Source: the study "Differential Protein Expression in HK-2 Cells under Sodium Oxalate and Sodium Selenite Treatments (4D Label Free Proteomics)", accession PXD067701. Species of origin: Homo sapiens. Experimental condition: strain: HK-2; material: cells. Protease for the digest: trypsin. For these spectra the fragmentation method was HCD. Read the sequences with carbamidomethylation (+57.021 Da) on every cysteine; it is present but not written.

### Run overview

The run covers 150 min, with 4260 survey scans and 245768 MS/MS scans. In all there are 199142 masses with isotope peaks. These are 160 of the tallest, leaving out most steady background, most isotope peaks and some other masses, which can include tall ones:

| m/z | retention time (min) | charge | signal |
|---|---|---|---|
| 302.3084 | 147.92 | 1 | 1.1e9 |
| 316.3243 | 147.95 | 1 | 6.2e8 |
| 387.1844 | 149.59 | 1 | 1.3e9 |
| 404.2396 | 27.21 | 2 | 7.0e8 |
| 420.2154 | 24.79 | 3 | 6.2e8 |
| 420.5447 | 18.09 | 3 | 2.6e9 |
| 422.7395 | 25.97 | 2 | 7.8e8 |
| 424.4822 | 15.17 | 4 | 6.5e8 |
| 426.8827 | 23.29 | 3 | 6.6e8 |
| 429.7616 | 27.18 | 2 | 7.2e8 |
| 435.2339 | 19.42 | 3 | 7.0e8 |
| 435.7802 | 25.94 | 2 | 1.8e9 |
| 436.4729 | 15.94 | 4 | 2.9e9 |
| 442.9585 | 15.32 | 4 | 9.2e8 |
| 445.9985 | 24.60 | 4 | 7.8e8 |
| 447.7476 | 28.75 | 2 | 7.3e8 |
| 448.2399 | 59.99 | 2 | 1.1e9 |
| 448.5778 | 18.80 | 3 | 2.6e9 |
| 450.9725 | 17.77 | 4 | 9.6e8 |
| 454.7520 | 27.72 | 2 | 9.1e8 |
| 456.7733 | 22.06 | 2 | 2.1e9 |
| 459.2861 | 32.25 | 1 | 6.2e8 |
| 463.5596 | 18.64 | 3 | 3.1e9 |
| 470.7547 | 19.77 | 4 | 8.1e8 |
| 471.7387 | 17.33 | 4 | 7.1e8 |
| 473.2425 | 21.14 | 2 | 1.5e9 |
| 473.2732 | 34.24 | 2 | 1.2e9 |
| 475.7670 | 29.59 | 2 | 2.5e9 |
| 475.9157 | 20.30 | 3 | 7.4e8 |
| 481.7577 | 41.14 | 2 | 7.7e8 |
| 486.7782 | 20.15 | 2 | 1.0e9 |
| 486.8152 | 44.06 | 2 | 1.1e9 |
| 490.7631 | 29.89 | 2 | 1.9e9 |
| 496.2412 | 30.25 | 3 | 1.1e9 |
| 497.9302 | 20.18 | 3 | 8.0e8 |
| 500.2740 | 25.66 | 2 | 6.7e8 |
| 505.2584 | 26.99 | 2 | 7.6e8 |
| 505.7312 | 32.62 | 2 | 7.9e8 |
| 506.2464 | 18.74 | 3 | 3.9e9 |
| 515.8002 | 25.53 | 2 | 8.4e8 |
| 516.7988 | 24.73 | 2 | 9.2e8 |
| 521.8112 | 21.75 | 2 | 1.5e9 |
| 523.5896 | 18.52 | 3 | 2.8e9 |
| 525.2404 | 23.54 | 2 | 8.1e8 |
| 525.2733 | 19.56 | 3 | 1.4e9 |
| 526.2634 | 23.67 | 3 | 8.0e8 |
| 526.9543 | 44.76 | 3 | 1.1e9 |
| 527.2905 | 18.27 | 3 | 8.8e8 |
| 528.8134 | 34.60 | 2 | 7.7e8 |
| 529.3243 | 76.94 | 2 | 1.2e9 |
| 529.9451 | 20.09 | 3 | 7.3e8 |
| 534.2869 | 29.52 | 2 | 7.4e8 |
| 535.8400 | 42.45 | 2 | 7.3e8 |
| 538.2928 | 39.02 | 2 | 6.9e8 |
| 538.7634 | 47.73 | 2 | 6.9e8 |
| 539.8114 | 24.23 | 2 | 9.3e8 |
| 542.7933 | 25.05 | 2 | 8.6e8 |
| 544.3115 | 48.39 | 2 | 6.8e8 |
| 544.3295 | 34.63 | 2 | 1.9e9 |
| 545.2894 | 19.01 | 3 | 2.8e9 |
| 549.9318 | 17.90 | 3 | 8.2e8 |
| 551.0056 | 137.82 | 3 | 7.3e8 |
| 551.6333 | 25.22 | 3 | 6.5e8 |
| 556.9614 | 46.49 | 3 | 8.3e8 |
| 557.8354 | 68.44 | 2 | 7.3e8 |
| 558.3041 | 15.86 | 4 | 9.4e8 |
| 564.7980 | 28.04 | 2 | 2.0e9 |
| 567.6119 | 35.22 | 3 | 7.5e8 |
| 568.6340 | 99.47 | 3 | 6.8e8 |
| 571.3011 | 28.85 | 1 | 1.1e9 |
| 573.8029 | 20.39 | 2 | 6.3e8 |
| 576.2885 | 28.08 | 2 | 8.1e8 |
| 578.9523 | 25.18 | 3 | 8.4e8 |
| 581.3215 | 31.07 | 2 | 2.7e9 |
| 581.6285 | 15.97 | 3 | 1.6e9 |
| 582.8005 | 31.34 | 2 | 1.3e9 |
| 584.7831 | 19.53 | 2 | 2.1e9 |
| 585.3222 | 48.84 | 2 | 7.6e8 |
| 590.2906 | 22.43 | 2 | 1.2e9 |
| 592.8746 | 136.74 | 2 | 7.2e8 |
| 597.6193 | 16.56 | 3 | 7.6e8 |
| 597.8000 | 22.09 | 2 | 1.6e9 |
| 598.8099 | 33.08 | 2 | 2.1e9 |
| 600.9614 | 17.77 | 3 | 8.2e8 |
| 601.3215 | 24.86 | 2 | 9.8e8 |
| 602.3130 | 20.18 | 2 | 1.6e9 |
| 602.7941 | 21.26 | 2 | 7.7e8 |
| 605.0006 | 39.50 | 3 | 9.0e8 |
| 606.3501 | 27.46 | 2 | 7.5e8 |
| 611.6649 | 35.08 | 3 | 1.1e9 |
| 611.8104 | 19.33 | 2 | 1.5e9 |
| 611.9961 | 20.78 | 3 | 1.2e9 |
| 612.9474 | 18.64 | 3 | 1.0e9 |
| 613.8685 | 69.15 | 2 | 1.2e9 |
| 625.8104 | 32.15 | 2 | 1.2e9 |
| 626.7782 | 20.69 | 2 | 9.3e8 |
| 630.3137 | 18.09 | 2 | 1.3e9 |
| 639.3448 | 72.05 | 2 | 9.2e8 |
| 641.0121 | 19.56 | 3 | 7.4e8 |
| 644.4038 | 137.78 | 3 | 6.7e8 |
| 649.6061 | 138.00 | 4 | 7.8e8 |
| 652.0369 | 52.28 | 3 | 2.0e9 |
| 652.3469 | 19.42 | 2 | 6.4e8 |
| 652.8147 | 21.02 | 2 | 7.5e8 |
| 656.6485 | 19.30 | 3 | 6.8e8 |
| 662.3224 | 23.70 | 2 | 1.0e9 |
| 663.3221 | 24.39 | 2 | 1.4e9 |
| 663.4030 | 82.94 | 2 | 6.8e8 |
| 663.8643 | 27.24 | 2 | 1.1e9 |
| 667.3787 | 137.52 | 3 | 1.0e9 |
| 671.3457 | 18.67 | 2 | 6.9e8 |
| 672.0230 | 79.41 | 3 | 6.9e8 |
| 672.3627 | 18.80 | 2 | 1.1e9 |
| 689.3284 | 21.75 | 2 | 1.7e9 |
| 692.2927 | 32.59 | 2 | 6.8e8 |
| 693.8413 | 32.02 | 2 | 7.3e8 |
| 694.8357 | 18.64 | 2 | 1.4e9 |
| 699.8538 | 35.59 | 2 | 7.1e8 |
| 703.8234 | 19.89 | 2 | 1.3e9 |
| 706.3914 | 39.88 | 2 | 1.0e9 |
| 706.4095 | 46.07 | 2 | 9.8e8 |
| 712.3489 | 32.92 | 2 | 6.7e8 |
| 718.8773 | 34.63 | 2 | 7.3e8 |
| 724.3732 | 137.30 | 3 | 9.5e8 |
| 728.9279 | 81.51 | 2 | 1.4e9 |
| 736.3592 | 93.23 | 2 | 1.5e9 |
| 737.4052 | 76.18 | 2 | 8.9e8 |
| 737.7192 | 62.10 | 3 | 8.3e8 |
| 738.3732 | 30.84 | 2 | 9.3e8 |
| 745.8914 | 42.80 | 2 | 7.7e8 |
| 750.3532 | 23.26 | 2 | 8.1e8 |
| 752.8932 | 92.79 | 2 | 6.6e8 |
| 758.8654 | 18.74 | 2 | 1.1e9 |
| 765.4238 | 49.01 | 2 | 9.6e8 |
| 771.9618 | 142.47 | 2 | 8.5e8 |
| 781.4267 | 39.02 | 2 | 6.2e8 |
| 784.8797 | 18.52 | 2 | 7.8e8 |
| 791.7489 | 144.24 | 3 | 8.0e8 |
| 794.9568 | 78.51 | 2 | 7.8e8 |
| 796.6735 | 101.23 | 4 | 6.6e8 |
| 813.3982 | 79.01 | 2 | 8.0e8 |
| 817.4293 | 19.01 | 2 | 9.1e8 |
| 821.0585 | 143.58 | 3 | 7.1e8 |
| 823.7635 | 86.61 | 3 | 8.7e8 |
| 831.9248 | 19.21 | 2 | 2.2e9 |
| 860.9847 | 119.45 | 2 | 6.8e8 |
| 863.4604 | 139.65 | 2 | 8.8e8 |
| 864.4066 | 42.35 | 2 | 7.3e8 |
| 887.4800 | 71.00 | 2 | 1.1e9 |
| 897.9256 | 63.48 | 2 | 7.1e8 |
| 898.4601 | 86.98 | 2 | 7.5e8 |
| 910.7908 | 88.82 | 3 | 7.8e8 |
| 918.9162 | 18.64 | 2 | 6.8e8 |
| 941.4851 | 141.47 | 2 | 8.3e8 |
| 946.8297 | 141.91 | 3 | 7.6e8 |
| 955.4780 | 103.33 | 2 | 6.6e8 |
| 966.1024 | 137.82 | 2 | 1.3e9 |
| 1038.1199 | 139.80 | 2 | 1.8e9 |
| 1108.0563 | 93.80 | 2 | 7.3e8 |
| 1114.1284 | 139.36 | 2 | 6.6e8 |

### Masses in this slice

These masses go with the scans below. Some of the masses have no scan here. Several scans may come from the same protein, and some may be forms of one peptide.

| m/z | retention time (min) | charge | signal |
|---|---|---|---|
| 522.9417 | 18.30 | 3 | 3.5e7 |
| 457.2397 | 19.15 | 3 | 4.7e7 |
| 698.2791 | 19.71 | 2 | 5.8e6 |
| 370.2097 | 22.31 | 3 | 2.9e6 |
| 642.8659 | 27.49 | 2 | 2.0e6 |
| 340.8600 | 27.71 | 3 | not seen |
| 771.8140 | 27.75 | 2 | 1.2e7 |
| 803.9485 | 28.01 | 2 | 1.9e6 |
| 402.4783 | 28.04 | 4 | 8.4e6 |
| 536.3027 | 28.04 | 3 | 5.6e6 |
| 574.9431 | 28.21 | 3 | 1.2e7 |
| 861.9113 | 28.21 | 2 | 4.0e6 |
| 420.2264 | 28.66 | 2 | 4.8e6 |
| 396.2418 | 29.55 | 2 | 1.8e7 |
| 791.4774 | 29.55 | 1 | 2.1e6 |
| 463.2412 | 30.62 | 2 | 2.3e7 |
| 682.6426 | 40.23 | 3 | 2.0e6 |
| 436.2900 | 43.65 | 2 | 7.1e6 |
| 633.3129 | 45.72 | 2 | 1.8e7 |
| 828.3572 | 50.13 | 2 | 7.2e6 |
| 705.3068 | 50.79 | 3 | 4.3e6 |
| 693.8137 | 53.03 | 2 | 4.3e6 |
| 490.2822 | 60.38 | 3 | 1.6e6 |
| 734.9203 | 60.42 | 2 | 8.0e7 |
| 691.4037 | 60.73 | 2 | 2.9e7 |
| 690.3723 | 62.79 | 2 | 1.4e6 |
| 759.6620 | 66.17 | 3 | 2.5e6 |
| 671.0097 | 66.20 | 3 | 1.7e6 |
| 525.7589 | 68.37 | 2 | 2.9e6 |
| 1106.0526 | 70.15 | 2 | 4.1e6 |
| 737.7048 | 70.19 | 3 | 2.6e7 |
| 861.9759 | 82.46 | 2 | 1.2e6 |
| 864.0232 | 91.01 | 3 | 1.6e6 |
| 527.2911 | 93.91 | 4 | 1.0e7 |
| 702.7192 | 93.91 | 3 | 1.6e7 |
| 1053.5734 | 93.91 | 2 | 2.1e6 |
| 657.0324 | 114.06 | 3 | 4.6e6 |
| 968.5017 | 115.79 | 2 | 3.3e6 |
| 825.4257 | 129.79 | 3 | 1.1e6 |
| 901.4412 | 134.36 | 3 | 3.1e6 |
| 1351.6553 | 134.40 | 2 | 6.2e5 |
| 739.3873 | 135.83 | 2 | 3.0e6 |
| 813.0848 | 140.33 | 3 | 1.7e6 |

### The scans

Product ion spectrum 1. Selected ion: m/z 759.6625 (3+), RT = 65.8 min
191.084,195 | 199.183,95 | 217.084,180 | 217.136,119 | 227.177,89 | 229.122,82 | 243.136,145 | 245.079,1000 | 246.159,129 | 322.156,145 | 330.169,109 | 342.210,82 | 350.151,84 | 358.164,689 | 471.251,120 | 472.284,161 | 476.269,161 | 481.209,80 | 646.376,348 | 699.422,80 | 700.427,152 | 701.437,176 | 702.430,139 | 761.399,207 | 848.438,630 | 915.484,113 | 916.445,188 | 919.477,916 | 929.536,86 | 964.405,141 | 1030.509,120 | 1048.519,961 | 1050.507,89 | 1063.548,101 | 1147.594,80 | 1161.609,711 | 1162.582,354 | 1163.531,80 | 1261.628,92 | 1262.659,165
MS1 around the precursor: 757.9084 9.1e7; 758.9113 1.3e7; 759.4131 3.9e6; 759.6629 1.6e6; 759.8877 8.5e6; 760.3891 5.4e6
Fragment assignments:
322.16 → a2
350.15 → b2
481.21 → y4
964.41 → y17^2
Leading candidate: YWPFSMDCTGTEAHISSCK, probability 60%

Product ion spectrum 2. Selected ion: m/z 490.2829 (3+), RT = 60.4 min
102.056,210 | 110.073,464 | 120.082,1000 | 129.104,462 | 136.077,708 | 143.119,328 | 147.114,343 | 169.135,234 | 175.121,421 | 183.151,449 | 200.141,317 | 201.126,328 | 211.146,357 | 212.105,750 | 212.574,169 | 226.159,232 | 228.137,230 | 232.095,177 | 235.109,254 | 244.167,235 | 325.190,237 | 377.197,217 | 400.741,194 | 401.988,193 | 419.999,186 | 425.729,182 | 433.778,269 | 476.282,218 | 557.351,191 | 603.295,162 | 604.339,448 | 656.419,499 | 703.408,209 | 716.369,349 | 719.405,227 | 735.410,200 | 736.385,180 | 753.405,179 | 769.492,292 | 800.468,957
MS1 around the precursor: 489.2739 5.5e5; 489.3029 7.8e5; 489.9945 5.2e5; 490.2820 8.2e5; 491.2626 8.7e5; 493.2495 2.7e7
Fragment assignments:
175.12 → y1
232.10 → b3
400.74 → y7^2
476.28 → y4
604.34 → y5
703.41 → y6
800.47 → y7
Leading candidate: SSGLPNIPVQTISR, probability 90%

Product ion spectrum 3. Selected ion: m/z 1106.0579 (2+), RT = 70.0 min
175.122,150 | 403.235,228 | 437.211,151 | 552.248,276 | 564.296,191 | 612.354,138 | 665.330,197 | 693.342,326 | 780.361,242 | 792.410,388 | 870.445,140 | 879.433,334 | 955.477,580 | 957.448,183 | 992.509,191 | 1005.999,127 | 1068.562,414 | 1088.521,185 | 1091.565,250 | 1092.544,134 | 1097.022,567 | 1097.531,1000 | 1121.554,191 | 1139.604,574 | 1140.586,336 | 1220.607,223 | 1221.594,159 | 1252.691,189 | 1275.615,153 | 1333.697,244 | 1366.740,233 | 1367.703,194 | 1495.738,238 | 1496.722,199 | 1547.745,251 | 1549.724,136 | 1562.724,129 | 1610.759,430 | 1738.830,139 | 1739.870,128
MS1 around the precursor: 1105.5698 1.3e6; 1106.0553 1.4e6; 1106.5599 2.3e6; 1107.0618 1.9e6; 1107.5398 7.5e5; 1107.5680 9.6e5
Fragment assignments:
175.12 → y1
564.30 → y4
693.34 → y5
792.41 → y6
955.48 → y7
1068.56 → y8
1097.53 → precursor-17^2
1139.60 → y9
1252.69 → y10
1366.74 → y11
Leading candidate: EAGSQKDENLALYVENQFR, probability 99%

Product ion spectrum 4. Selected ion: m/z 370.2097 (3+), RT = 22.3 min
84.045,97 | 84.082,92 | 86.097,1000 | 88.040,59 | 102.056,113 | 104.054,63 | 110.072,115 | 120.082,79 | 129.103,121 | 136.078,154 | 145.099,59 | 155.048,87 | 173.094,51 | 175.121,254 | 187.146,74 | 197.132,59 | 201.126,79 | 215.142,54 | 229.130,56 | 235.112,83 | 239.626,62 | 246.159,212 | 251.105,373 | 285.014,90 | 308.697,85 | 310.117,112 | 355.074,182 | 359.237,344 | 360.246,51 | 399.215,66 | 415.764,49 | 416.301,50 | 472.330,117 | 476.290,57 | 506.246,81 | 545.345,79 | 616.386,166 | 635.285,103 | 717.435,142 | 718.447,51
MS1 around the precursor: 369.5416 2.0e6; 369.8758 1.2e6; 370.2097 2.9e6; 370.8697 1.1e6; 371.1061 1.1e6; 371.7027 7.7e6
Fragment assignments:
84.05 → imm. E-18
84.08 → imm. K-17
86.10 → imm. L/I
88.04 → a1
102.06 → imm. E
136.08 → imm. Y
145.10 → TA-28 internal
173.09 → TA internal
175.12 → y1
187.15 → IT-28 internal
197.13 → IT-18 internal
215.14 → IT internal
251.11 → a2
308.70 → y5^2
415.76 → y7^2
416.30 → y3
545.35 → y4
616.39 → y5
717.44 → y6
Leading candidate: DYITAEIKR, probability 99%

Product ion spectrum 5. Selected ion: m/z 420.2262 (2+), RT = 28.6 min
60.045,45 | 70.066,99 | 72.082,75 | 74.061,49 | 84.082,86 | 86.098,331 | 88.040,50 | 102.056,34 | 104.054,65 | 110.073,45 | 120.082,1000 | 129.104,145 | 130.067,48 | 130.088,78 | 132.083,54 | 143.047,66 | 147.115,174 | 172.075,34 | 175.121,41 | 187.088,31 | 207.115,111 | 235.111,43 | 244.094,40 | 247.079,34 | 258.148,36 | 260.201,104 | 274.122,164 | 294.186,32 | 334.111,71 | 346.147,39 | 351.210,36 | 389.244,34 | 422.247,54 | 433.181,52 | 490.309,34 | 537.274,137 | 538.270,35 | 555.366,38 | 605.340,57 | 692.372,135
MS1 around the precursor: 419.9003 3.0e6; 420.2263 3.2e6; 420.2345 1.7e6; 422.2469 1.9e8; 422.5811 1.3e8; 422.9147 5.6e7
Fragment assignments:
60.05 → imm. S
72.08 → imm. V
84.08 → imm. K-17
86.10 → imm. L/I
88.04 → imm. D
104.05 → imm. M
120.08 → imm. F
129.10 → y1-18
130.09 → y1-17
147.12 → y1
207.12 → a2
235.11 → b2
247.08 → DM internal
260.20 → y2
334.11 → SDM internal
346.15 → DMV internal
433.18 → SDMV internal
490.31 → y4
605.34 → y5
692.37 → y6
Leading candidate: FSDMVLK, probability 98%

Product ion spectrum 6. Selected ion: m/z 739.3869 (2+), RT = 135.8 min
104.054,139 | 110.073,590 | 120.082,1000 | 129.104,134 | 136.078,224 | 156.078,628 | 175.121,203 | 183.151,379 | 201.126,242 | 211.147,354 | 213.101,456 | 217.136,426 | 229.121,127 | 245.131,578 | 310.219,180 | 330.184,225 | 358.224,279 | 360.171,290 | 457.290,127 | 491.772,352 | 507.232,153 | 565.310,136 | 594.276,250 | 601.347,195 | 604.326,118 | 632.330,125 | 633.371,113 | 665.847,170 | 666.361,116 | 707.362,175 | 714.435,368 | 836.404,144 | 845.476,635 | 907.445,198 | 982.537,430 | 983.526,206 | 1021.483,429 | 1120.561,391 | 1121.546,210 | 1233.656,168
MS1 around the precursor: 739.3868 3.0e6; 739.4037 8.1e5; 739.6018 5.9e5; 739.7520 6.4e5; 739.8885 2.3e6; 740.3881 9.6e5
Fragment assignments:
110.07 → imm. H
120.08 → imm. F
156.08 → y1
183.15 → PI-28 internal
201.13 → LS internal
211.15 → PI internal
213.10 → y2
217.14 → a2
245.13 → b2
310.22 → PIV internal
358.22 → b3
360.17 → y3
457.29 → b4
507.23 → y4
594.28 → y5
665.85 → y12^2
707.36 → y6
836.40 → y7
907.45 → y8
1021.48 → y9
1120.56 → y10
1233.66 → y11
Leading candidate: FPIVNAELSFFGH, probability 99%

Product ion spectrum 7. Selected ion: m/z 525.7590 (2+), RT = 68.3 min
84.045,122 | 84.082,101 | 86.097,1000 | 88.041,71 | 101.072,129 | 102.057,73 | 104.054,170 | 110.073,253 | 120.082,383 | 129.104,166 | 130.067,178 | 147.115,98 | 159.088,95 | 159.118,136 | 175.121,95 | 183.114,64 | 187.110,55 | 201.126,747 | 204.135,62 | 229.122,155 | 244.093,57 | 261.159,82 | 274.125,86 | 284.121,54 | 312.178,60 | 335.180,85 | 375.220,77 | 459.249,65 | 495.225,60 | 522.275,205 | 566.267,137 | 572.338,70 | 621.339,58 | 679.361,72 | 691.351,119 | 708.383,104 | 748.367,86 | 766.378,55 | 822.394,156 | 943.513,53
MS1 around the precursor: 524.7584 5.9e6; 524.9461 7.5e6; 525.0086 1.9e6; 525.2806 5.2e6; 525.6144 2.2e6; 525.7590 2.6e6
Fragment assignments:
84.05 → imm. E-18
84.08 → imm. K-17
86.10 → imm. L/I
88.04 → a1
102.06 → imm. E
104.05 → imm. M
129.10 → y1-18
147.12 → y1
187.11 → y2-17
201.13 → a2
204.14 → y2
229.12 → b2
244.09 → NE internal
335.18 → y3
691.35 → y6
822.39 → y7
Leading candidate: DIMNELMGK, probability 99%

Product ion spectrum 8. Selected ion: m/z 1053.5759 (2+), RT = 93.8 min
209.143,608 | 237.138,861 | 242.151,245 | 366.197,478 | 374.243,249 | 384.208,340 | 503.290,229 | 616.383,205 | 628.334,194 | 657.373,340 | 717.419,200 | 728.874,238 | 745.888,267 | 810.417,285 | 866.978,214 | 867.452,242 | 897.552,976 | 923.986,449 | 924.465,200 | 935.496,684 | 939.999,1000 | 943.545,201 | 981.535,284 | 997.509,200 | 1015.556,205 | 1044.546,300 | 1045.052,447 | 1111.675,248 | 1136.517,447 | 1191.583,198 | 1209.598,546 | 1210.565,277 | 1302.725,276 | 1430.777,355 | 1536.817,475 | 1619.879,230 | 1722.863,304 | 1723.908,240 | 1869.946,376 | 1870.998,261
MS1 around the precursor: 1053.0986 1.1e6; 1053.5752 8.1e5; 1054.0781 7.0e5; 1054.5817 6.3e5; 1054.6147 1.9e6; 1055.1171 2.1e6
Fragment assignments:
209.14 → a2
237.14 → b2
366.20 → b3-18
374.24 → y3
384.21 → b3
503.29 → y4
616.38 → y5
745.89 → b14^2
897.55 → y8
923.99 → b17^2
935.50 → y17^2
1045.05 → precursor-17^2
1111.68 → y10
1191.58 → b11-18
1209.60 → b11
Leading candidate: HVFWGSGSHTLPALLENLK, probability 90%

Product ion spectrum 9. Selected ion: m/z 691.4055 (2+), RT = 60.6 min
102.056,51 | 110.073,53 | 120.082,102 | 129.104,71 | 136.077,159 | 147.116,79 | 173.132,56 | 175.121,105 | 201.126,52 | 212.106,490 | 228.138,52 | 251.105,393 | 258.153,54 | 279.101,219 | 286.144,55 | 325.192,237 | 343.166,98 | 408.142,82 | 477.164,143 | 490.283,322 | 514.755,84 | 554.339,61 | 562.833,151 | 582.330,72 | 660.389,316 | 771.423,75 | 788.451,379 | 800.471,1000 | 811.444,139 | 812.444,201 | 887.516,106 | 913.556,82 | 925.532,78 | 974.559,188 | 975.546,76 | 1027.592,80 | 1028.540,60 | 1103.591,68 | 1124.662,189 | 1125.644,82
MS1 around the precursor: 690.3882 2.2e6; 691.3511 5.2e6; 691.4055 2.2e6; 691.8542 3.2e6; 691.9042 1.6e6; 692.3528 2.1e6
Fragment assignments:
175.12 → y1
325.19 → LPN internal
554.34 → a6
562.83 → y10^2
582.33 → b6
800.47 → y7
913.56 → y8
1027.59 → y9
1124.66 → y10
Leading candidate: SGLPNIPVQTISR, probability 90%

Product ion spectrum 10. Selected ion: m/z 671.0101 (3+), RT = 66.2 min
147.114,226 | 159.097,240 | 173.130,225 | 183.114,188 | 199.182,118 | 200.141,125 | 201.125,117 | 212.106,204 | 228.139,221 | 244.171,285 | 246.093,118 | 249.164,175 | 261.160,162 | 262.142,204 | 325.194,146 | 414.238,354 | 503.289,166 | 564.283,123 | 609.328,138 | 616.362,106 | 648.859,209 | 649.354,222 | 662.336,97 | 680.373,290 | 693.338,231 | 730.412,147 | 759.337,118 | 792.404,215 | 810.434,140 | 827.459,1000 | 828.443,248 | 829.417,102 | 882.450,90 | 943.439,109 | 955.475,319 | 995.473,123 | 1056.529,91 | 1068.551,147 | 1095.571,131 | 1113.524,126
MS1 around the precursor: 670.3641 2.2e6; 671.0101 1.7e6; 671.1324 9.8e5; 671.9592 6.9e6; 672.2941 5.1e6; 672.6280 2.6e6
Compared with scan 3, this peptide measures about 200.09 Da lighter. Recurring here: scan 3's y4, y5, y6, y7 and y8.
Fragment assignments:
564.28 → y4
693.34 → y5
759.34 → b7
792.40 → y6
943.44 → b9
955.48 → y7
1056.53 → b10
1068.55 → y8
Leading candidate: GSQKDENLALYVENQFR, probability 90%

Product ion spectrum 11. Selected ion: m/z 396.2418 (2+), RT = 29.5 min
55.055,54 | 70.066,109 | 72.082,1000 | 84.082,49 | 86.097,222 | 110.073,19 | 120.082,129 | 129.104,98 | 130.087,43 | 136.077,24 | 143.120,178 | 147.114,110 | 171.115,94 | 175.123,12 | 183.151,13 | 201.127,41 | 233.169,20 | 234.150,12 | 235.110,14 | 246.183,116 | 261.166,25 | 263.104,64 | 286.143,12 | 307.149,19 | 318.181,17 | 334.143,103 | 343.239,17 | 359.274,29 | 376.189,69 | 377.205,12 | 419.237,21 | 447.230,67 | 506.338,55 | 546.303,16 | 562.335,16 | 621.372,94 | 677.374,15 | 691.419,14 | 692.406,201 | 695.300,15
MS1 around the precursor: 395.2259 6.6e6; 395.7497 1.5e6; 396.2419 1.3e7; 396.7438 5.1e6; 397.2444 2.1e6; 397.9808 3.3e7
Fragment assignments:
72.08 → imm. V
84.08 → imm. K-17
86.10 → imm. L/I
120.08 → imm. F
129.10 → y1-18
130.09 → y1-17
143.12 → a2
147.11 → y1
171.12 → b2
235.11 → DF-28 internal
246.18 → y2
263.10 → DF internal
286.14 → b3
359.27 → y3
376.19 → DFL internal
506.34 → y4
546.30 → b5
621.37 → y5
Leading candidate: IGDFLVK, probability 85%

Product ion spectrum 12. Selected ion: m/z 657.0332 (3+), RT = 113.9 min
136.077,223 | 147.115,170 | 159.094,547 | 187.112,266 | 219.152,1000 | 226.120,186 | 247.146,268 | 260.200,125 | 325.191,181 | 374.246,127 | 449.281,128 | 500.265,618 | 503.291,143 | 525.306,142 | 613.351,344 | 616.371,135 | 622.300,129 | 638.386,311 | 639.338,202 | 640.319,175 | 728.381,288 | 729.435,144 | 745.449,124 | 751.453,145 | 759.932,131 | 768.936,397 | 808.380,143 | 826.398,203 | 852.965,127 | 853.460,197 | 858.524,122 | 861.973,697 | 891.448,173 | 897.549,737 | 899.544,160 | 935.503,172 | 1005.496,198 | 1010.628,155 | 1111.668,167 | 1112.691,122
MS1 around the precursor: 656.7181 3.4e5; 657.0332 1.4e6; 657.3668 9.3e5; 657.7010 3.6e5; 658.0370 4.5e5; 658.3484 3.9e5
Against scan 8, the neutral mass is about 137.06 Da lighter. The peaks in common include that scan's y3, y4, y5, y8, y10 and y17^2. Shifted by that mass: scan 8's b3 to 247.15 (b2 here).
Fragment assignments:
147.12 → y1
159.09 → imm. W
219.15 → a2
247.15 → b2
260.20 → y2
374.25 → y3
449.28 → y8^2
503.29 → y4
616.37 → y5
759.93 → y15-18^2
768.94 → y15^2
852.97 → y16-18^2
853.46 → y16-17^2
861.97 → y16^2
897.55 → y8
935.50 → y17^2
1010.63 → y9
1111.67 → y10
Leading candidate: VFWGSGSHTLPALLENLK, probability 99%

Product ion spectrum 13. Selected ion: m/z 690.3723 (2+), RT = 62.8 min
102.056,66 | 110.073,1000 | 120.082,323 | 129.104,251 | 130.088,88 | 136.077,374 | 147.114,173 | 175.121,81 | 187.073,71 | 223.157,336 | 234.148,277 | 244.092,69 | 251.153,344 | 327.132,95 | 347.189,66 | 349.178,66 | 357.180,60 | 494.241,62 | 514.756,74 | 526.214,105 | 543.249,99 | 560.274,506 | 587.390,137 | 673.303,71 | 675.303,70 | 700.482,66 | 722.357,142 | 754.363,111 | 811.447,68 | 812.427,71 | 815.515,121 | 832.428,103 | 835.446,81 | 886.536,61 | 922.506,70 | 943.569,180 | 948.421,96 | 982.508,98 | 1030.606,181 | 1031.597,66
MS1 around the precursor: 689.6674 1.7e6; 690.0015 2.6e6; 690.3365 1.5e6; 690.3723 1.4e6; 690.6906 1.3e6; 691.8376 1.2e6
Fragment assignments:
102.06 → a1
136.08 → imm. Y
175.12 → y1
187.07 → b2
587.39 → y5
700.48 → y6
815.52 → y7
886.54 → y8
943.57 → y9
1030.61 → y10
Leading candidate: EGYSGADISIIVR, probability 99%

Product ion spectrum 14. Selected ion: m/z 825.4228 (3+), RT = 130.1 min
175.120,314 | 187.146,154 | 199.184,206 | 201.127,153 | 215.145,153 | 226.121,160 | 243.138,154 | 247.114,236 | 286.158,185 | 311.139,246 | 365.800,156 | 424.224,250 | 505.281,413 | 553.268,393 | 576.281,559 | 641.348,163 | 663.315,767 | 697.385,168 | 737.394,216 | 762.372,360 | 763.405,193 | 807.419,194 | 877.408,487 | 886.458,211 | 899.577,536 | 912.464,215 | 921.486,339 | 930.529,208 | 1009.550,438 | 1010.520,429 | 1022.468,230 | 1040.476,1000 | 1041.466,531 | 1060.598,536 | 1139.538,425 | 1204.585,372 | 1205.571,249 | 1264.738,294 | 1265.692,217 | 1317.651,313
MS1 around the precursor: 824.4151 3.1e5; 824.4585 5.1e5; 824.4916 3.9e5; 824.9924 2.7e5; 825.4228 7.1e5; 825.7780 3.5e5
Fragment assignments: no ion series assigned
Leading candidate: no peptide assigned

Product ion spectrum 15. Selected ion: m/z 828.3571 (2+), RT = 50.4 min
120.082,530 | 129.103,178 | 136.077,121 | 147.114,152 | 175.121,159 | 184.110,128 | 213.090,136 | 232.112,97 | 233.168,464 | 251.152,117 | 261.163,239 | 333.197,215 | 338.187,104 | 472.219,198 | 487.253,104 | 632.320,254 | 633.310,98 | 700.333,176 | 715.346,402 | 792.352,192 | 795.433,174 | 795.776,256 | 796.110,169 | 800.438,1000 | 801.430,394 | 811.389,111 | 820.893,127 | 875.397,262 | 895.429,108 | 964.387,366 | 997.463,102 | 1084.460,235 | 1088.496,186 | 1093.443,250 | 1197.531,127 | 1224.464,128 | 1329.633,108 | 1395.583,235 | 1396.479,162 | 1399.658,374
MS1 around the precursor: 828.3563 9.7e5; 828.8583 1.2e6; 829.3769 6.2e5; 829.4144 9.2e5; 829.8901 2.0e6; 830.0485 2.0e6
Fragment assignments:
120.08 → imm. F
129.10 → y1-18
147.11 → y1
233.17 → a2
261.16 → b2
333.20 → y2
632.32 → y5
792.35 → y6
964.39 → y8
1093.44 → y9
1224.46 → y10
Leading candidate: LFGNMEGDCPSDWK, probability 90%

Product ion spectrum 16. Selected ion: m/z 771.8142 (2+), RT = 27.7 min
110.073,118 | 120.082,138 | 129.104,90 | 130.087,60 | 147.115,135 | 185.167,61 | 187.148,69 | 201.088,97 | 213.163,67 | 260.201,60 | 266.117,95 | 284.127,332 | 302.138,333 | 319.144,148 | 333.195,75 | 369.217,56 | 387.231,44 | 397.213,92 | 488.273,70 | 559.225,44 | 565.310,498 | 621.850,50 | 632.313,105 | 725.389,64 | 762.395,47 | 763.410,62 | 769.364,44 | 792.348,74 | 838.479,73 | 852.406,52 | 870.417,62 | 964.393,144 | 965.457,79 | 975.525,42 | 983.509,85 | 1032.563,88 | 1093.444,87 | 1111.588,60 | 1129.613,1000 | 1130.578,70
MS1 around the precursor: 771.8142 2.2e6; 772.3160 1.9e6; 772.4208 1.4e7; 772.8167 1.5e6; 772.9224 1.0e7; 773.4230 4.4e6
Against scan 15, this peptide measures about 113.09 Da lighter. Shared peaks include scan 15's y1, y2, y5, y6, y8 and y9.
Fragment assignments:
120.08 → imm. F
129.10 → y1-18
130.09 → y1-17
147.12 → y1
319.14 → b3
333.20 → y2
632.31 → y5
792.35 → y6
964.39 → y8
1093.44 → y9
Leading candidate: FGNMEGDCPSDWK, probability 99%

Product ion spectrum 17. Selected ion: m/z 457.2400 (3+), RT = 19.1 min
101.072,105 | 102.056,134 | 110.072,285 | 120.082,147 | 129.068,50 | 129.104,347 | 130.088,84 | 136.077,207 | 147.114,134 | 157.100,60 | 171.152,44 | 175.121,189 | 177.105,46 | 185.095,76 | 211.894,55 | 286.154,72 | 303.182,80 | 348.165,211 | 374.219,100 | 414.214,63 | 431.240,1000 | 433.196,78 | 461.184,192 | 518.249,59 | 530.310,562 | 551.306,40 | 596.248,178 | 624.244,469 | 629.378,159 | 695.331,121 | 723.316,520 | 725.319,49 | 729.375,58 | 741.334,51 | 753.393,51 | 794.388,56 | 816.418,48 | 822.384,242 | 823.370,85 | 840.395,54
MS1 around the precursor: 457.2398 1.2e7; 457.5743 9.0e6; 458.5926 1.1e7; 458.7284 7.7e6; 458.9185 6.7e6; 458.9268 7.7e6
Fragment assignments:
101.07 → imm. Q
102.06 → a1
110.07 → imm. H
129.07 → GA internal
129.10 → VG-28 internal
136.08 → imm. Y
157.10 → VG internal
175.12 → y1
286.15 → y2-17
303.18 → y2
374.22 → y3
414.21 → y4-17
431.24 → y4
461.18 → b4-18
530.31 → y5
624.24 → b5-18
629.38 → y6
723.32 → b6-18
741.33 → b6
822.38 → b7-18
840.40 → b7
Leading candidate: EPDHYVVVGAQR, probability 99%

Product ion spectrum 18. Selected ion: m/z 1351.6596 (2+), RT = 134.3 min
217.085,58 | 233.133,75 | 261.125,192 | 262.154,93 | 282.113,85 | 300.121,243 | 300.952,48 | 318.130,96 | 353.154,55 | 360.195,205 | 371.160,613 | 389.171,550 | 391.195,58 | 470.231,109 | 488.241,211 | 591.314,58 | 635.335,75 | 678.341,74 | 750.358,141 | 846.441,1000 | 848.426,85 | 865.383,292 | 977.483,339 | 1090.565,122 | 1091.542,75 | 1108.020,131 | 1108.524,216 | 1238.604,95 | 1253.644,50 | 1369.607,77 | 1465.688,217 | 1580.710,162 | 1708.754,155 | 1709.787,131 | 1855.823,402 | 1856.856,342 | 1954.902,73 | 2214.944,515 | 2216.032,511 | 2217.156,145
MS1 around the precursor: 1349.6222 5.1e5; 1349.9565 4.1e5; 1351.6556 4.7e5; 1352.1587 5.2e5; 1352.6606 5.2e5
Fragment assignments:
217.09 → b2
261.13 → PY internal
262.15 → y2
300.12 → b3-18
318.13 → b3
360.20 → VPY internal
371.16 → b4-18
389.17 → b4
391.20 → y3
470.23 → b5-18
488.24 → b5
591.31 → y5
678.34 → y6
846.44 → y8
977.48 → y9
1090.57 → y10
1108.02 → y19^2
1108.52 → y19^2+i
1253.64 → y11
1465.69 → y13
1580.71 → y14
1708.75 → y15
1855.82 → y16
1856.86 → b16
1954.90 → y17
Leading candidate: DTTAVPYVFQDDPYLMPASSLESR, probability 99%

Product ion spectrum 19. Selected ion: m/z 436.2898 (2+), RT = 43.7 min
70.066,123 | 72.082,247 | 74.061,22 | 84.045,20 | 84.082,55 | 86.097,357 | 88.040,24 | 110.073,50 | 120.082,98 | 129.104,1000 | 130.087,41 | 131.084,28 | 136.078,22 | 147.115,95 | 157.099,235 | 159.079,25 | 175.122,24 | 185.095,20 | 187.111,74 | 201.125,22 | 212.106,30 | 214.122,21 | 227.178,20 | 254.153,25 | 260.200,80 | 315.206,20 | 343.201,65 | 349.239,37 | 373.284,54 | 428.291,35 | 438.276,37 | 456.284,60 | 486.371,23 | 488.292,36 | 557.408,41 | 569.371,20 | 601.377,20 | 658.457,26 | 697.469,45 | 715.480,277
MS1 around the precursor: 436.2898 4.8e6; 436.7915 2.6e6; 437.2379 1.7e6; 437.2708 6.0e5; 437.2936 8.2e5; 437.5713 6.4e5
Fragment assignments:
72.08 → imm. V
74.06 → imm. T
84.08 → imm. K-17
86.10 → imm. L/I
129.10 → a2
130.09 → y1-17
131.08 → GT-28 internal
147.12 → y1
157.10 → b2
159.08 → GT internal
214.12 → b3
227.18 → LL internal
260.20 → y2
343.20 → GTAL internal
349.24 → y7-18^2
373.28 → y3
486.37 → y4
557.41 → y5
658.46 → y6
697.47 → y7-18
715.48 → y7
Leading candidate: GVGTALLLK, probability 99%

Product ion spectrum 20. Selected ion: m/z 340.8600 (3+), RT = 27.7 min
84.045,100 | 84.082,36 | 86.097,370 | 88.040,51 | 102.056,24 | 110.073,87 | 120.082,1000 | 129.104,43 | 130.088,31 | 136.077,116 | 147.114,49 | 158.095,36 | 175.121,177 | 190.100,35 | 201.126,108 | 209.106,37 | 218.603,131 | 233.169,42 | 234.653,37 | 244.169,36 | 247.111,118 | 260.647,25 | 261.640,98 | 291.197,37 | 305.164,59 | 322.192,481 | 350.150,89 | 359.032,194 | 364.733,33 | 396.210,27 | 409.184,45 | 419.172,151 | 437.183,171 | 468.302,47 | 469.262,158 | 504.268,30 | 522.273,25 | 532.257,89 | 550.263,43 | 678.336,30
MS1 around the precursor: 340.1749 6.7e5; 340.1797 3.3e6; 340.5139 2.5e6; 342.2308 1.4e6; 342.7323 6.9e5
Fragment assignments:
84.05 → imm. E-18
84.08 → imm. K-17
86.10 → imm. L/I
102.06 → a1
110.07 → imm. H
120.08 → imm. F
129.10 → y1-18
130.09 → y1-17
136.08 → imm. Y
147.11 → y1
209.11 → HA internal
234.65 → y4^2
291.20 → y5^2
322.19 → LHA internal
364.73 → y6^2
468.30 → y4
469.26 → FLHA internal
Leading candidate: EYFLHAIK, probability 65%

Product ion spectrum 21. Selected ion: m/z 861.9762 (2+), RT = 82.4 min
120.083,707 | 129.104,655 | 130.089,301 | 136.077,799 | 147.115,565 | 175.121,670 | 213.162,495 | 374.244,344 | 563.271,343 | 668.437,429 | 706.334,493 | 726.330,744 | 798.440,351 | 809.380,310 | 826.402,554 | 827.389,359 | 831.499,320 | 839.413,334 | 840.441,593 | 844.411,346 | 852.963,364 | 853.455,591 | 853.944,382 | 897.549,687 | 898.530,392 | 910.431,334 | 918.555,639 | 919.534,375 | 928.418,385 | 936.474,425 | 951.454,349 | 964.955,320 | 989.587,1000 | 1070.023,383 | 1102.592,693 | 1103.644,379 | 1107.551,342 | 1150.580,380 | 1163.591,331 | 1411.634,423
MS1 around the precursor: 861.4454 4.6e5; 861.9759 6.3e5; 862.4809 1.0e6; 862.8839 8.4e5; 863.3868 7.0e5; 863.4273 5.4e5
Against scan 12, the neutral mass is about 246.14 Da lighter. Recurring here: scan 12's y1, y3 and y8.
Fragment assignments:
129.10 → y1-18
130.09 → y1-17
147.12 → y1
374.24 → y3
852.96 → precursor-18^2
853.46 → precursor-17^2
897.55 → y8
1107.55 → b11
Leading candidate: WGSGSHTLPALLENLK, probability 55%

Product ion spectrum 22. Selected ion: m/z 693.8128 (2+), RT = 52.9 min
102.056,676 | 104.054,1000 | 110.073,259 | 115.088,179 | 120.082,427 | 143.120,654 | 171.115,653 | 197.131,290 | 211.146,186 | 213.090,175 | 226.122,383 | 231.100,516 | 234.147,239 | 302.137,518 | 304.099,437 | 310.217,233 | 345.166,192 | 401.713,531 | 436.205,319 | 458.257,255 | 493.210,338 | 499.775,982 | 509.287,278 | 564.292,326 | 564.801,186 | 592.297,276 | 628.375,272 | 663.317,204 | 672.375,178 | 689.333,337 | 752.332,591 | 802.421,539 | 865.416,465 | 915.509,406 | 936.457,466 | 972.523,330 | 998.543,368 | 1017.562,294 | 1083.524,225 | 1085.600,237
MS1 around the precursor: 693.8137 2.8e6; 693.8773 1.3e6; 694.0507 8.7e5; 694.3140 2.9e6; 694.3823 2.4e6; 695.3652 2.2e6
Fragment assignments:
104.05 → imm. M
120.08 → imm. F
234.15 → y2
302.14 → VSD internal
304.10 → b3
436.21 → y4
592.30 → y6
752.33 → y7
865.42 → y8
936.46 → y9
1083.52 → y10
Leading candidate: DGMFAICGVSDSK, probability 99%

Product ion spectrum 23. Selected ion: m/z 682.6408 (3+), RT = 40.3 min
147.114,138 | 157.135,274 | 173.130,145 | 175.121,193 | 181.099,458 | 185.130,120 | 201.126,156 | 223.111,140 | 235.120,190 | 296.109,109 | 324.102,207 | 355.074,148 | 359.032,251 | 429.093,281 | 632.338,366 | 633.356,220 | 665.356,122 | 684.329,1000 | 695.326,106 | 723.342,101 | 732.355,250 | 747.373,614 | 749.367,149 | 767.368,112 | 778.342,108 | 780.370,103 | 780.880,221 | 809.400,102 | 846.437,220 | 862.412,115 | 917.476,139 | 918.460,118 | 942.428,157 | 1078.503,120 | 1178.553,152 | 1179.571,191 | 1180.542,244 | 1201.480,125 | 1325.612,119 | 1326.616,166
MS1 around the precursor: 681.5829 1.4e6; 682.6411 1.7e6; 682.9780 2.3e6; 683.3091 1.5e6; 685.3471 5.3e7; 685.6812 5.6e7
Fragment assignments:
175.12 → y1
296.11 → a2
324.10 → b2
632.34 → y5
723.34 → y12-17^2
747.37 → y6
780.37 → y13^2
846.44 → y7
917.48 → y8
1178.55 → y10
1325.61 → y11
1326.62 → y11+i
Leading candidate: YCYPHFTCAVDTENIR, probability 99%

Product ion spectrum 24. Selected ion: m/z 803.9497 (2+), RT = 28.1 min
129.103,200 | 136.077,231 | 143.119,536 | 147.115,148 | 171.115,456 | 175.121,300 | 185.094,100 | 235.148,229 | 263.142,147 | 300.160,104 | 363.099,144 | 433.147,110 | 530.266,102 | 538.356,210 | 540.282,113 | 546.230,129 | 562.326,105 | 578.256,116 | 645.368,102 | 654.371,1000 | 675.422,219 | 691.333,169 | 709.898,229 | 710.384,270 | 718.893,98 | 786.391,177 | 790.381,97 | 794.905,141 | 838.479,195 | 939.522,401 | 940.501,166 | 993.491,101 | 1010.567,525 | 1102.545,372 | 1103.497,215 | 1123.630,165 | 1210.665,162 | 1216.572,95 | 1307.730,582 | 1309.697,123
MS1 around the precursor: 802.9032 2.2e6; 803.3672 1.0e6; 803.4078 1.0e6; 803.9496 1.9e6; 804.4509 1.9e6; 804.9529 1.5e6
Fragment assignments:
136.08 → imm. Y
143.12 → a2
171.12 → b2
175.12 → y1
185.09 → PS internal
300.16 → b3
538.36 → y4
562.33 → y9^2
645.37 → y11-18^2
654.37 → y11^2
675.42 → y5
709.90 → y12-18^2
710.38 → y12-17^2
718.89 → y12^2
838.48 → y6
939.52 → y7
1010.57 → y8
1123.63 → y9
1210.67 → y10
1307.73 → y11
Leading candidate: GIEPSLATYHHIIR, probability 99%

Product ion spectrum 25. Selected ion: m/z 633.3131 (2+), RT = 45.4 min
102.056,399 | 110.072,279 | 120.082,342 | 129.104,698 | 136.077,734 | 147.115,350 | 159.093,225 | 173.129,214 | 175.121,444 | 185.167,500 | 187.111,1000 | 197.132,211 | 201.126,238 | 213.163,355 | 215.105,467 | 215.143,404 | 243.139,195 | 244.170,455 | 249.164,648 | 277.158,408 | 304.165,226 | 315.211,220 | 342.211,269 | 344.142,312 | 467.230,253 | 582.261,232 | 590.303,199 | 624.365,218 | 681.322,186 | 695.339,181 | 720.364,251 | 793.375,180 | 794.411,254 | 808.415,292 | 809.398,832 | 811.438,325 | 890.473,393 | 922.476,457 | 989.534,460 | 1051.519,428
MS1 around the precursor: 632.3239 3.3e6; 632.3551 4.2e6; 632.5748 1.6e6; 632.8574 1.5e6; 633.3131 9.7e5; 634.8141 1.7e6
Fragment assignments:
102.06 → imm. E
136.08 → imm. Y
175.12 → y1
187.11 → a2
215.11 → b2
304.17 → y2
467.23 → y3
582.26 → y4
695.34 → y5
809.40 → y6
922.48 → y7
1051.52 → y8
Leading candidate: DVELNLDYER, probability 99%

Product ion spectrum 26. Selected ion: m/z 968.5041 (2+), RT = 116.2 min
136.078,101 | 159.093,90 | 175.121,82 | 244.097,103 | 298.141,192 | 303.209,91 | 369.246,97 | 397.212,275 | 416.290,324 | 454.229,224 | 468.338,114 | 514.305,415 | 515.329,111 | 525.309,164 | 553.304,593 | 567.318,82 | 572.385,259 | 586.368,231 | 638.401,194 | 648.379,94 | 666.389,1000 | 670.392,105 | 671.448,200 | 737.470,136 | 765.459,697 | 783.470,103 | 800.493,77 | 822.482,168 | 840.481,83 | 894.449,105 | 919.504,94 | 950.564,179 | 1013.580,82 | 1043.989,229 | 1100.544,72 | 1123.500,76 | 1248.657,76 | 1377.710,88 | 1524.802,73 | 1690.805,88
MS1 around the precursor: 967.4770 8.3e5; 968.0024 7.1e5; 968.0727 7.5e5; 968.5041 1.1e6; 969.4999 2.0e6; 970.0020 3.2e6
Fragment assignments:
136.08 → imm. Y
244.10 → b2
303.21 → y3
514.31 → y5
670.39 → y7
783.47 → y8
894.45 → y16-18^2
1013.58 → y10
Leading candidate: ENLEYCIMVIGVPNVGK with an M+1 precursor, probability 65%

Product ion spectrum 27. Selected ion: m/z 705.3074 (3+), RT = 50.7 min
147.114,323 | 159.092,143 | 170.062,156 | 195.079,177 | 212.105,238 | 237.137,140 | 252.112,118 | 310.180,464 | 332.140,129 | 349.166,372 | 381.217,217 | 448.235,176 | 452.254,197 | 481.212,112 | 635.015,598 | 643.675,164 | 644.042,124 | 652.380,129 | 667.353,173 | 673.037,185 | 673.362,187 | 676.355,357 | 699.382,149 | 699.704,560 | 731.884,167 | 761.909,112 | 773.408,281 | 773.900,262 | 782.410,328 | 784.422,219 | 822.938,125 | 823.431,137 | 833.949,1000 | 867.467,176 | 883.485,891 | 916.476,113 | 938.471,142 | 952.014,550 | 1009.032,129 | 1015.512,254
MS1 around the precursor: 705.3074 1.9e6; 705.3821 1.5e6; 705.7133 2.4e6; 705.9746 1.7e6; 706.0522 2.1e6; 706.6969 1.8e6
Fragment assignments:
147.11 → y1
159.09 → imm. W
481.21 → y4
Leading candidate: WPFSMDCTGTEAHISSCK, probability 45%

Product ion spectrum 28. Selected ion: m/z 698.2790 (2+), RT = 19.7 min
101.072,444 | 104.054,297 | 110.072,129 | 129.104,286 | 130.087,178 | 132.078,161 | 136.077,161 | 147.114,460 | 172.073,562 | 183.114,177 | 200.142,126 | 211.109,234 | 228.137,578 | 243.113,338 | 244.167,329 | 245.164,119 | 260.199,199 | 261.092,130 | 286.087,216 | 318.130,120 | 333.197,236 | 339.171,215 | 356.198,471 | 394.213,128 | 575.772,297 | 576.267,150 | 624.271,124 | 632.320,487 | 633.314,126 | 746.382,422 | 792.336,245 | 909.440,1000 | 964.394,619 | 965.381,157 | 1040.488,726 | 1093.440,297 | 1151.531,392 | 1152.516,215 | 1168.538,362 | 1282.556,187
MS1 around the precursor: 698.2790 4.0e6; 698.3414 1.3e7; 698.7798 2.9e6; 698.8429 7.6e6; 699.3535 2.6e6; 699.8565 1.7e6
Compared with scan 16, the neutral mass is about 147.07 Da lighter. Recurring here: that scan's y1, y2, y5, y6, y8 and y9. Moved by the same mass: scan 16's b3 to 172.07 (b2 here).
Fragment assignments:
104.05 → imm. M
129.10 → y1-18
130.09 → y1-17
147.11 → y1
172.07 → b2
286.09 → b3-17
333.20 → y2
632.32 → y5
792.34 → y6
964.39 → y8
1093.44 → y9
Leading candidate: GNMEGDCPSDWK, probability 99%

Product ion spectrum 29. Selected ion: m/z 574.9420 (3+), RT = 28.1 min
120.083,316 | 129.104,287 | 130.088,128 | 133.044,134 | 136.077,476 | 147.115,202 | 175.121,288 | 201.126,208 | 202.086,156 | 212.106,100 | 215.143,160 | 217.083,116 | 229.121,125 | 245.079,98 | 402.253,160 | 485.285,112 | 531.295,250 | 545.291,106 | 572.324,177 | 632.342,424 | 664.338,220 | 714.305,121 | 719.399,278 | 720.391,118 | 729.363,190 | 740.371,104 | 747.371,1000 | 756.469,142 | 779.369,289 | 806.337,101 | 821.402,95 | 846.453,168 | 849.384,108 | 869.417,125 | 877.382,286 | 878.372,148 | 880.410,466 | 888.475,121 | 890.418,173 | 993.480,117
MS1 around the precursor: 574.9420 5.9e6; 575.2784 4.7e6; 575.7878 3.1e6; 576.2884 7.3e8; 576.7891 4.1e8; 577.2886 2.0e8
Relative to scan 23, this peptide measures about 323.10 Da lighter. Recurring here: scan 23's y1, y5 and y6.
Fragment assignments:
120.08 → imm. F
133.04 → imm. C(cam)
136.08 → imm. Y
175.12 → y1
217.08 → DT internal
402.25 → y3
531.30 → y4
632.34 → y5
729.36 → y6-18
747.37 → y6
806.34 → b6
849.38 → a7
877.38 → b7
Leading candidate: YPHFTCAVDTENIR, probability 99%

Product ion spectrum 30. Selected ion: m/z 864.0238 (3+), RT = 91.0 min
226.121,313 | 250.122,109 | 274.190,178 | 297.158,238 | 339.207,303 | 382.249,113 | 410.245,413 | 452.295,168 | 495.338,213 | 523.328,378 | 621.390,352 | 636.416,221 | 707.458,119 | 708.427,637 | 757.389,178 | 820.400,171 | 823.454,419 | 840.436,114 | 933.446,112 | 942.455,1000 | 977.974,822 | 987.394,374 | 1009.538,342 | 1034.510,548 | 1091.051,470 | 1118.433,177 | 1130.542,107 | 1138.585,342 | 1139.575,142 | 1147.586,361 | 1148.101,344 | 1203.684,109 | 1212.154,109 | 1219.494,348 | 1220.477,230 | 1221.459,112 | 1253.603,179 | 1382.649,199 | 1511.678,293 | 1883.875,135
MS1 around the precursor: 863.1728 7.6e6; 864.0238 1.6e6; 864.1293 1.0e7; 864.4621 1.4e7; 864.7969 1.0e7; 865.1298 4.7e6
Fragment assignments:
250.12 → a2
987.39 → y7
1118.43 → y8
Leading candidate: NYECANFGDQGITMGCWDMYR with an M+2 precursor, probability 60%

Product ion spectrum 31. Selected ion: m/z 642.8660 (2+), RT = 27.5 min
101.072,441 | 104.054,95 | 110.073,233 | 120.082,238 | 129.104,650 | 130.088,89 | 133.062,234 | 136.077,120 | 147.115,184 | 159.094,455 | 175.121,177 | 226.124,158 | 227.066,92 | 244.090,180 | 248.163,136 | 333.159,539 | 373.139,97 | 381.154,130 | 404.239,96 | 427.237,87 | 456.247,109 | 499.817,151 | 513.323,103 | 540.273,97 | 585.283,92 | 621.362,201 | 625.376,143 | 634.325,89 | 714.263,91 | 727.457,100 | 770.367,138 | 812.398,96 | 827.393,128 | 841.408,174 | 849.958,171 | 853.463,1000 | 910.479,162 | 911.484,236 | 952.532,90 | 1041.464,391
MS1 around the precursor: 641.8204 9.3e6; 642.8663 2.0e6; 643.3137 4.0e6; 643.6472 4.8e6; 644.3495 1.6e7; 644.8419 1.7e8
Fragment assignments:
101.07 → imm. Q
110.07 → imm. H
120.08 → imm. F
129.10 → y1-18
130.09 → y1-17
147.12 → y1
227.07 → b2-17
244.09 → b2
381.15 → b3
456.25 → b7^2
911.48 → b7
Leading candidate: DQHFVK(+43.01)IQVK, probability 40%

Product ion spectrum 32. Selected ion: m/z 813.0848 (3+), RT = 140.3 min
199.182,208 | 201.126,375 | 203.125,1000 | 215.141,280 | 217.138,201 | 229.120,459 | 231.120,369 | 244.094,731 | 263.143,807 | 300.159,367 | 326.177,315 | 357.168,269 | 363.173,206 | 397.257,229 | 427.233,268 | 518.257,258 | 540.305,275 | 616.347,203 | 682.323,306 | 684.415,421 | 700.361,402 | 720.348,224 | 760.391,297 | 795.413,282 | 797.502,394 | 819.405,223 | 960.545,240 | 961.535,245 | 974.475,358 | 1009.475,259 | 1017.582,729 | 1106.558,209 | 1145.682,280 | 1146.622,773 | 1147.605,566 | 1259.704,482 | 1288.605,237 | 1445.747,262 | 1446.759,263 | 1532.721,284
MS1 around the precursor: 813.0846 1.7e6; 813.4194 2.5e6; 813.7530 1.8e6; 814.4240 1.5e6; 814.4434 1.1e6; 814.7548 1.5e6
Fragment assignments:
244.09 → b3
300.16 → LEG internal
397.26 → y3
684.42 → y6
797.50 → y7
960.55 → y8
1017.58 → y9
1146.62 → y10
1259.70 → y11
Leading candidate: AGDFGSVGATEWLEGYLSSLHLK, probability 90%

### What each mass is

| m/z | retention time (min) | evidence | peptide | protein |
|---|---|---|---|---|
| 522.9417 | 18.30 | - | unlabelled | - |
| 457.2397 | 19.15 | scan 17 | EPDHYVVVGAQR | TFRC |
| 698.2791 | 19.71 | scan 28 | GNMEGDCPSDWK | TFRC |
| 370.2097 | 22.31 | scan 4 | DYITAEIKR | PFDN6 |
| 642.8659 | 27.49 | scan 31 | DQHFVK(+43.01)IQVK (only a guess) | TFRC, if the peptide is right |
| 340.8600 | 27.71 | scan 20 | EYFLHAIK (uncertain) | VPS4A, if the peptide is right |
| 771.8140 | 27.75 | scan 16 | FGNMEGDCPSDWK | TFRC |
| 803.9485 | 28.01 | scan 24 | GIEPSLATYHHIIR | PTCD3 |
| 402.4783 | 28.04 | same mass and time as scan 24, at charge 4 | GIEPSLATYHHIIR | PTCD3 |
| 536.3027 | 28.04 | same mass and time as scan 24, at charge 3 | GIEPSLATYHHIIR | PTCD3 |
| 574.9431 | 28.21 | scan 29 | YPHFTCAVDTENIR | GNAS (or a close relative) |
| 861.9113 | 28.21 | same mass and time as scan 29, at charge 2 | YPHFTCAVDTENIR | GNAS (or a close relative) |
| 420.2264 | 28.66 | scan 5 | FSDMVLK | TFRC |
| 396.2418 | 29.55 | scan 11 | IGDFLVK | HARS1 |
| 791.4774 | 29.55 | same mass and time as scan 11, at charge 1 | IGDFLVK | HARS1 |
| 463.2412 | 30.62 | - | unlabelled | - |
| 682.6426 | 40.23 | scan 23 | YCYPHFTCAVDTENIR | GNAS (or a close relative) |
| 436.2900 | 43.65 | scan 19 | GVGTALLLK | TFRC |
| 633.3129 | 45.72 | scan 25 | DVELNLDYER | TFRC |
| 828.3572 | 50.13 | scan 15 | LFGNMEGDCPSDWK | TFRC |
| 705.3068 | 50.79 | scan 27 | WPFSMDCTGTEAHISSCK (only a guess) | LOXL2, if the peptide is right |
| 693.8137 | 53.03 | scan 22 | DGMFAICGVSDSK | HARS1 |
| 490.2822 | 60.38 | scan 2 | SSGLPNIPVQTISR | TFRC |
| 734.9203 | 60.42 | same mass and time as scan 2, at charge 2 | SSGLPNIPVQTISR | TFRC |
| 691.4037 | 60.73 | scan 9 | SGLPNIPVQTISR | TFRC |
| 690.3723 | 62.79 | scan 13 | EGYSGADISIIVR | VPS4A |
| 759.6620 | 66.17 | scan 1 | YWPFSMDCTGTEAHISSCK (uncertain) | LOXL2, if the peptide is right |
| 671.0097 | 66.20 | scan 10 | GSQKDENLALYVENQFR | TFRC |
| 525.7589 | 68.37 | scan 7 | DIMNELMGK | PTCD3 |
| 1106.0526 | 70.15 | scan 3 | EAGSQKDENLALYVENQFR | TFRC |
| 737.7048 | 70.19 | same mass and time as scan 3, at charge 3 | EAGSQKDENLALYVENQFR | TFRC |
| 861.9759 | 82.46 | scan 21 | WGSGSHTLPALLENLK (uncertain) | TFRC, if the peptide is right |
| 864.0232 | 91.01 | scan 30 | NYECANFGDQGITMGCWDMYR with an M+2 precursor (uncertain) | LOXL2, if the peptide is right |
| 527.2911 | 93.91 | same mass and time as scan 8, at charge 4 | HVFWGSGSHTLPALLENLK | TFRC |
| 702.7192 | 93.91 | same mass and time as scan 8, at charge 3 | HVFWGSGSHTLPALLENLK | TFRC |
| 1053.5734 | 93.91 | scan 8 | HVFWGSGSHTLPALLENLK | TFRC |
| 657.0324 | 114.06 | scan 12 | VFWGSGSHTLPALLENLK | TFRC |
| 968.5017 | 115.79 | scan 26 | ENLEYCIMVIGVPNVGK with an M+1 precursor (uncertain) | MTG1, if the peptide is right |
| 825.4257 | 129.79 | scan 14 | unlabelled | - |
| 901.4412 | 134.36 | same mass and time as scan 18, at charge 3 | DTTAVPYVFQDDPYLMPASSLESR | PTCD3 |
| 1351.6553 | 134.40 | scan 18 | DTTAVPYVFQDDPYLMPASSLESR | PTCD3 |
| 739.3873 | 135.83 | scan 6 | FPIVNAELSFFGH | TFRC |
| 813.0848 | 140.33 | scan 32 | AGDFGSVGATEWLEGYLSSLHLK | TFRC |

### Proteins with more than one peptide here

- Scans 2, 3, 5, 6, 8, 9, 10, 12, 15, 16, 17, 19, 25, 28 and 32: 15 peptides of Transferrin receptor protein 1 (TFRC, P02786). These scans cover residues 156-174, 288-300, 326-339, 345-358, 398-409, 420-428, 433-439, 455-477, 604-613 and 699-717 of its 760 residues. Scans 21 and 31 may belong here too.
- Scans 7, 18 and 24: 3 peptides of Small ribosomal subunit protein mS39 (PTCD3, Q96EY7). These scans cover residues 81-104, 364-377 and 395-403 of its 689 residues.
- Scans 11 and 22: 2 peptides of Histidine--tRNA ligase, cytoplasmic (HARS1, P12081). These scans cover residues 204-210 and 218-230 of its 509 residues.
- Scans 23 and 29: 2 peptides of Guanine nucleotide-binding protein G(s) subunit alpha isoforms short (GNAS, P63092). These scans cover residues 358-373 of its 394 residues. Each could also come from a close relative.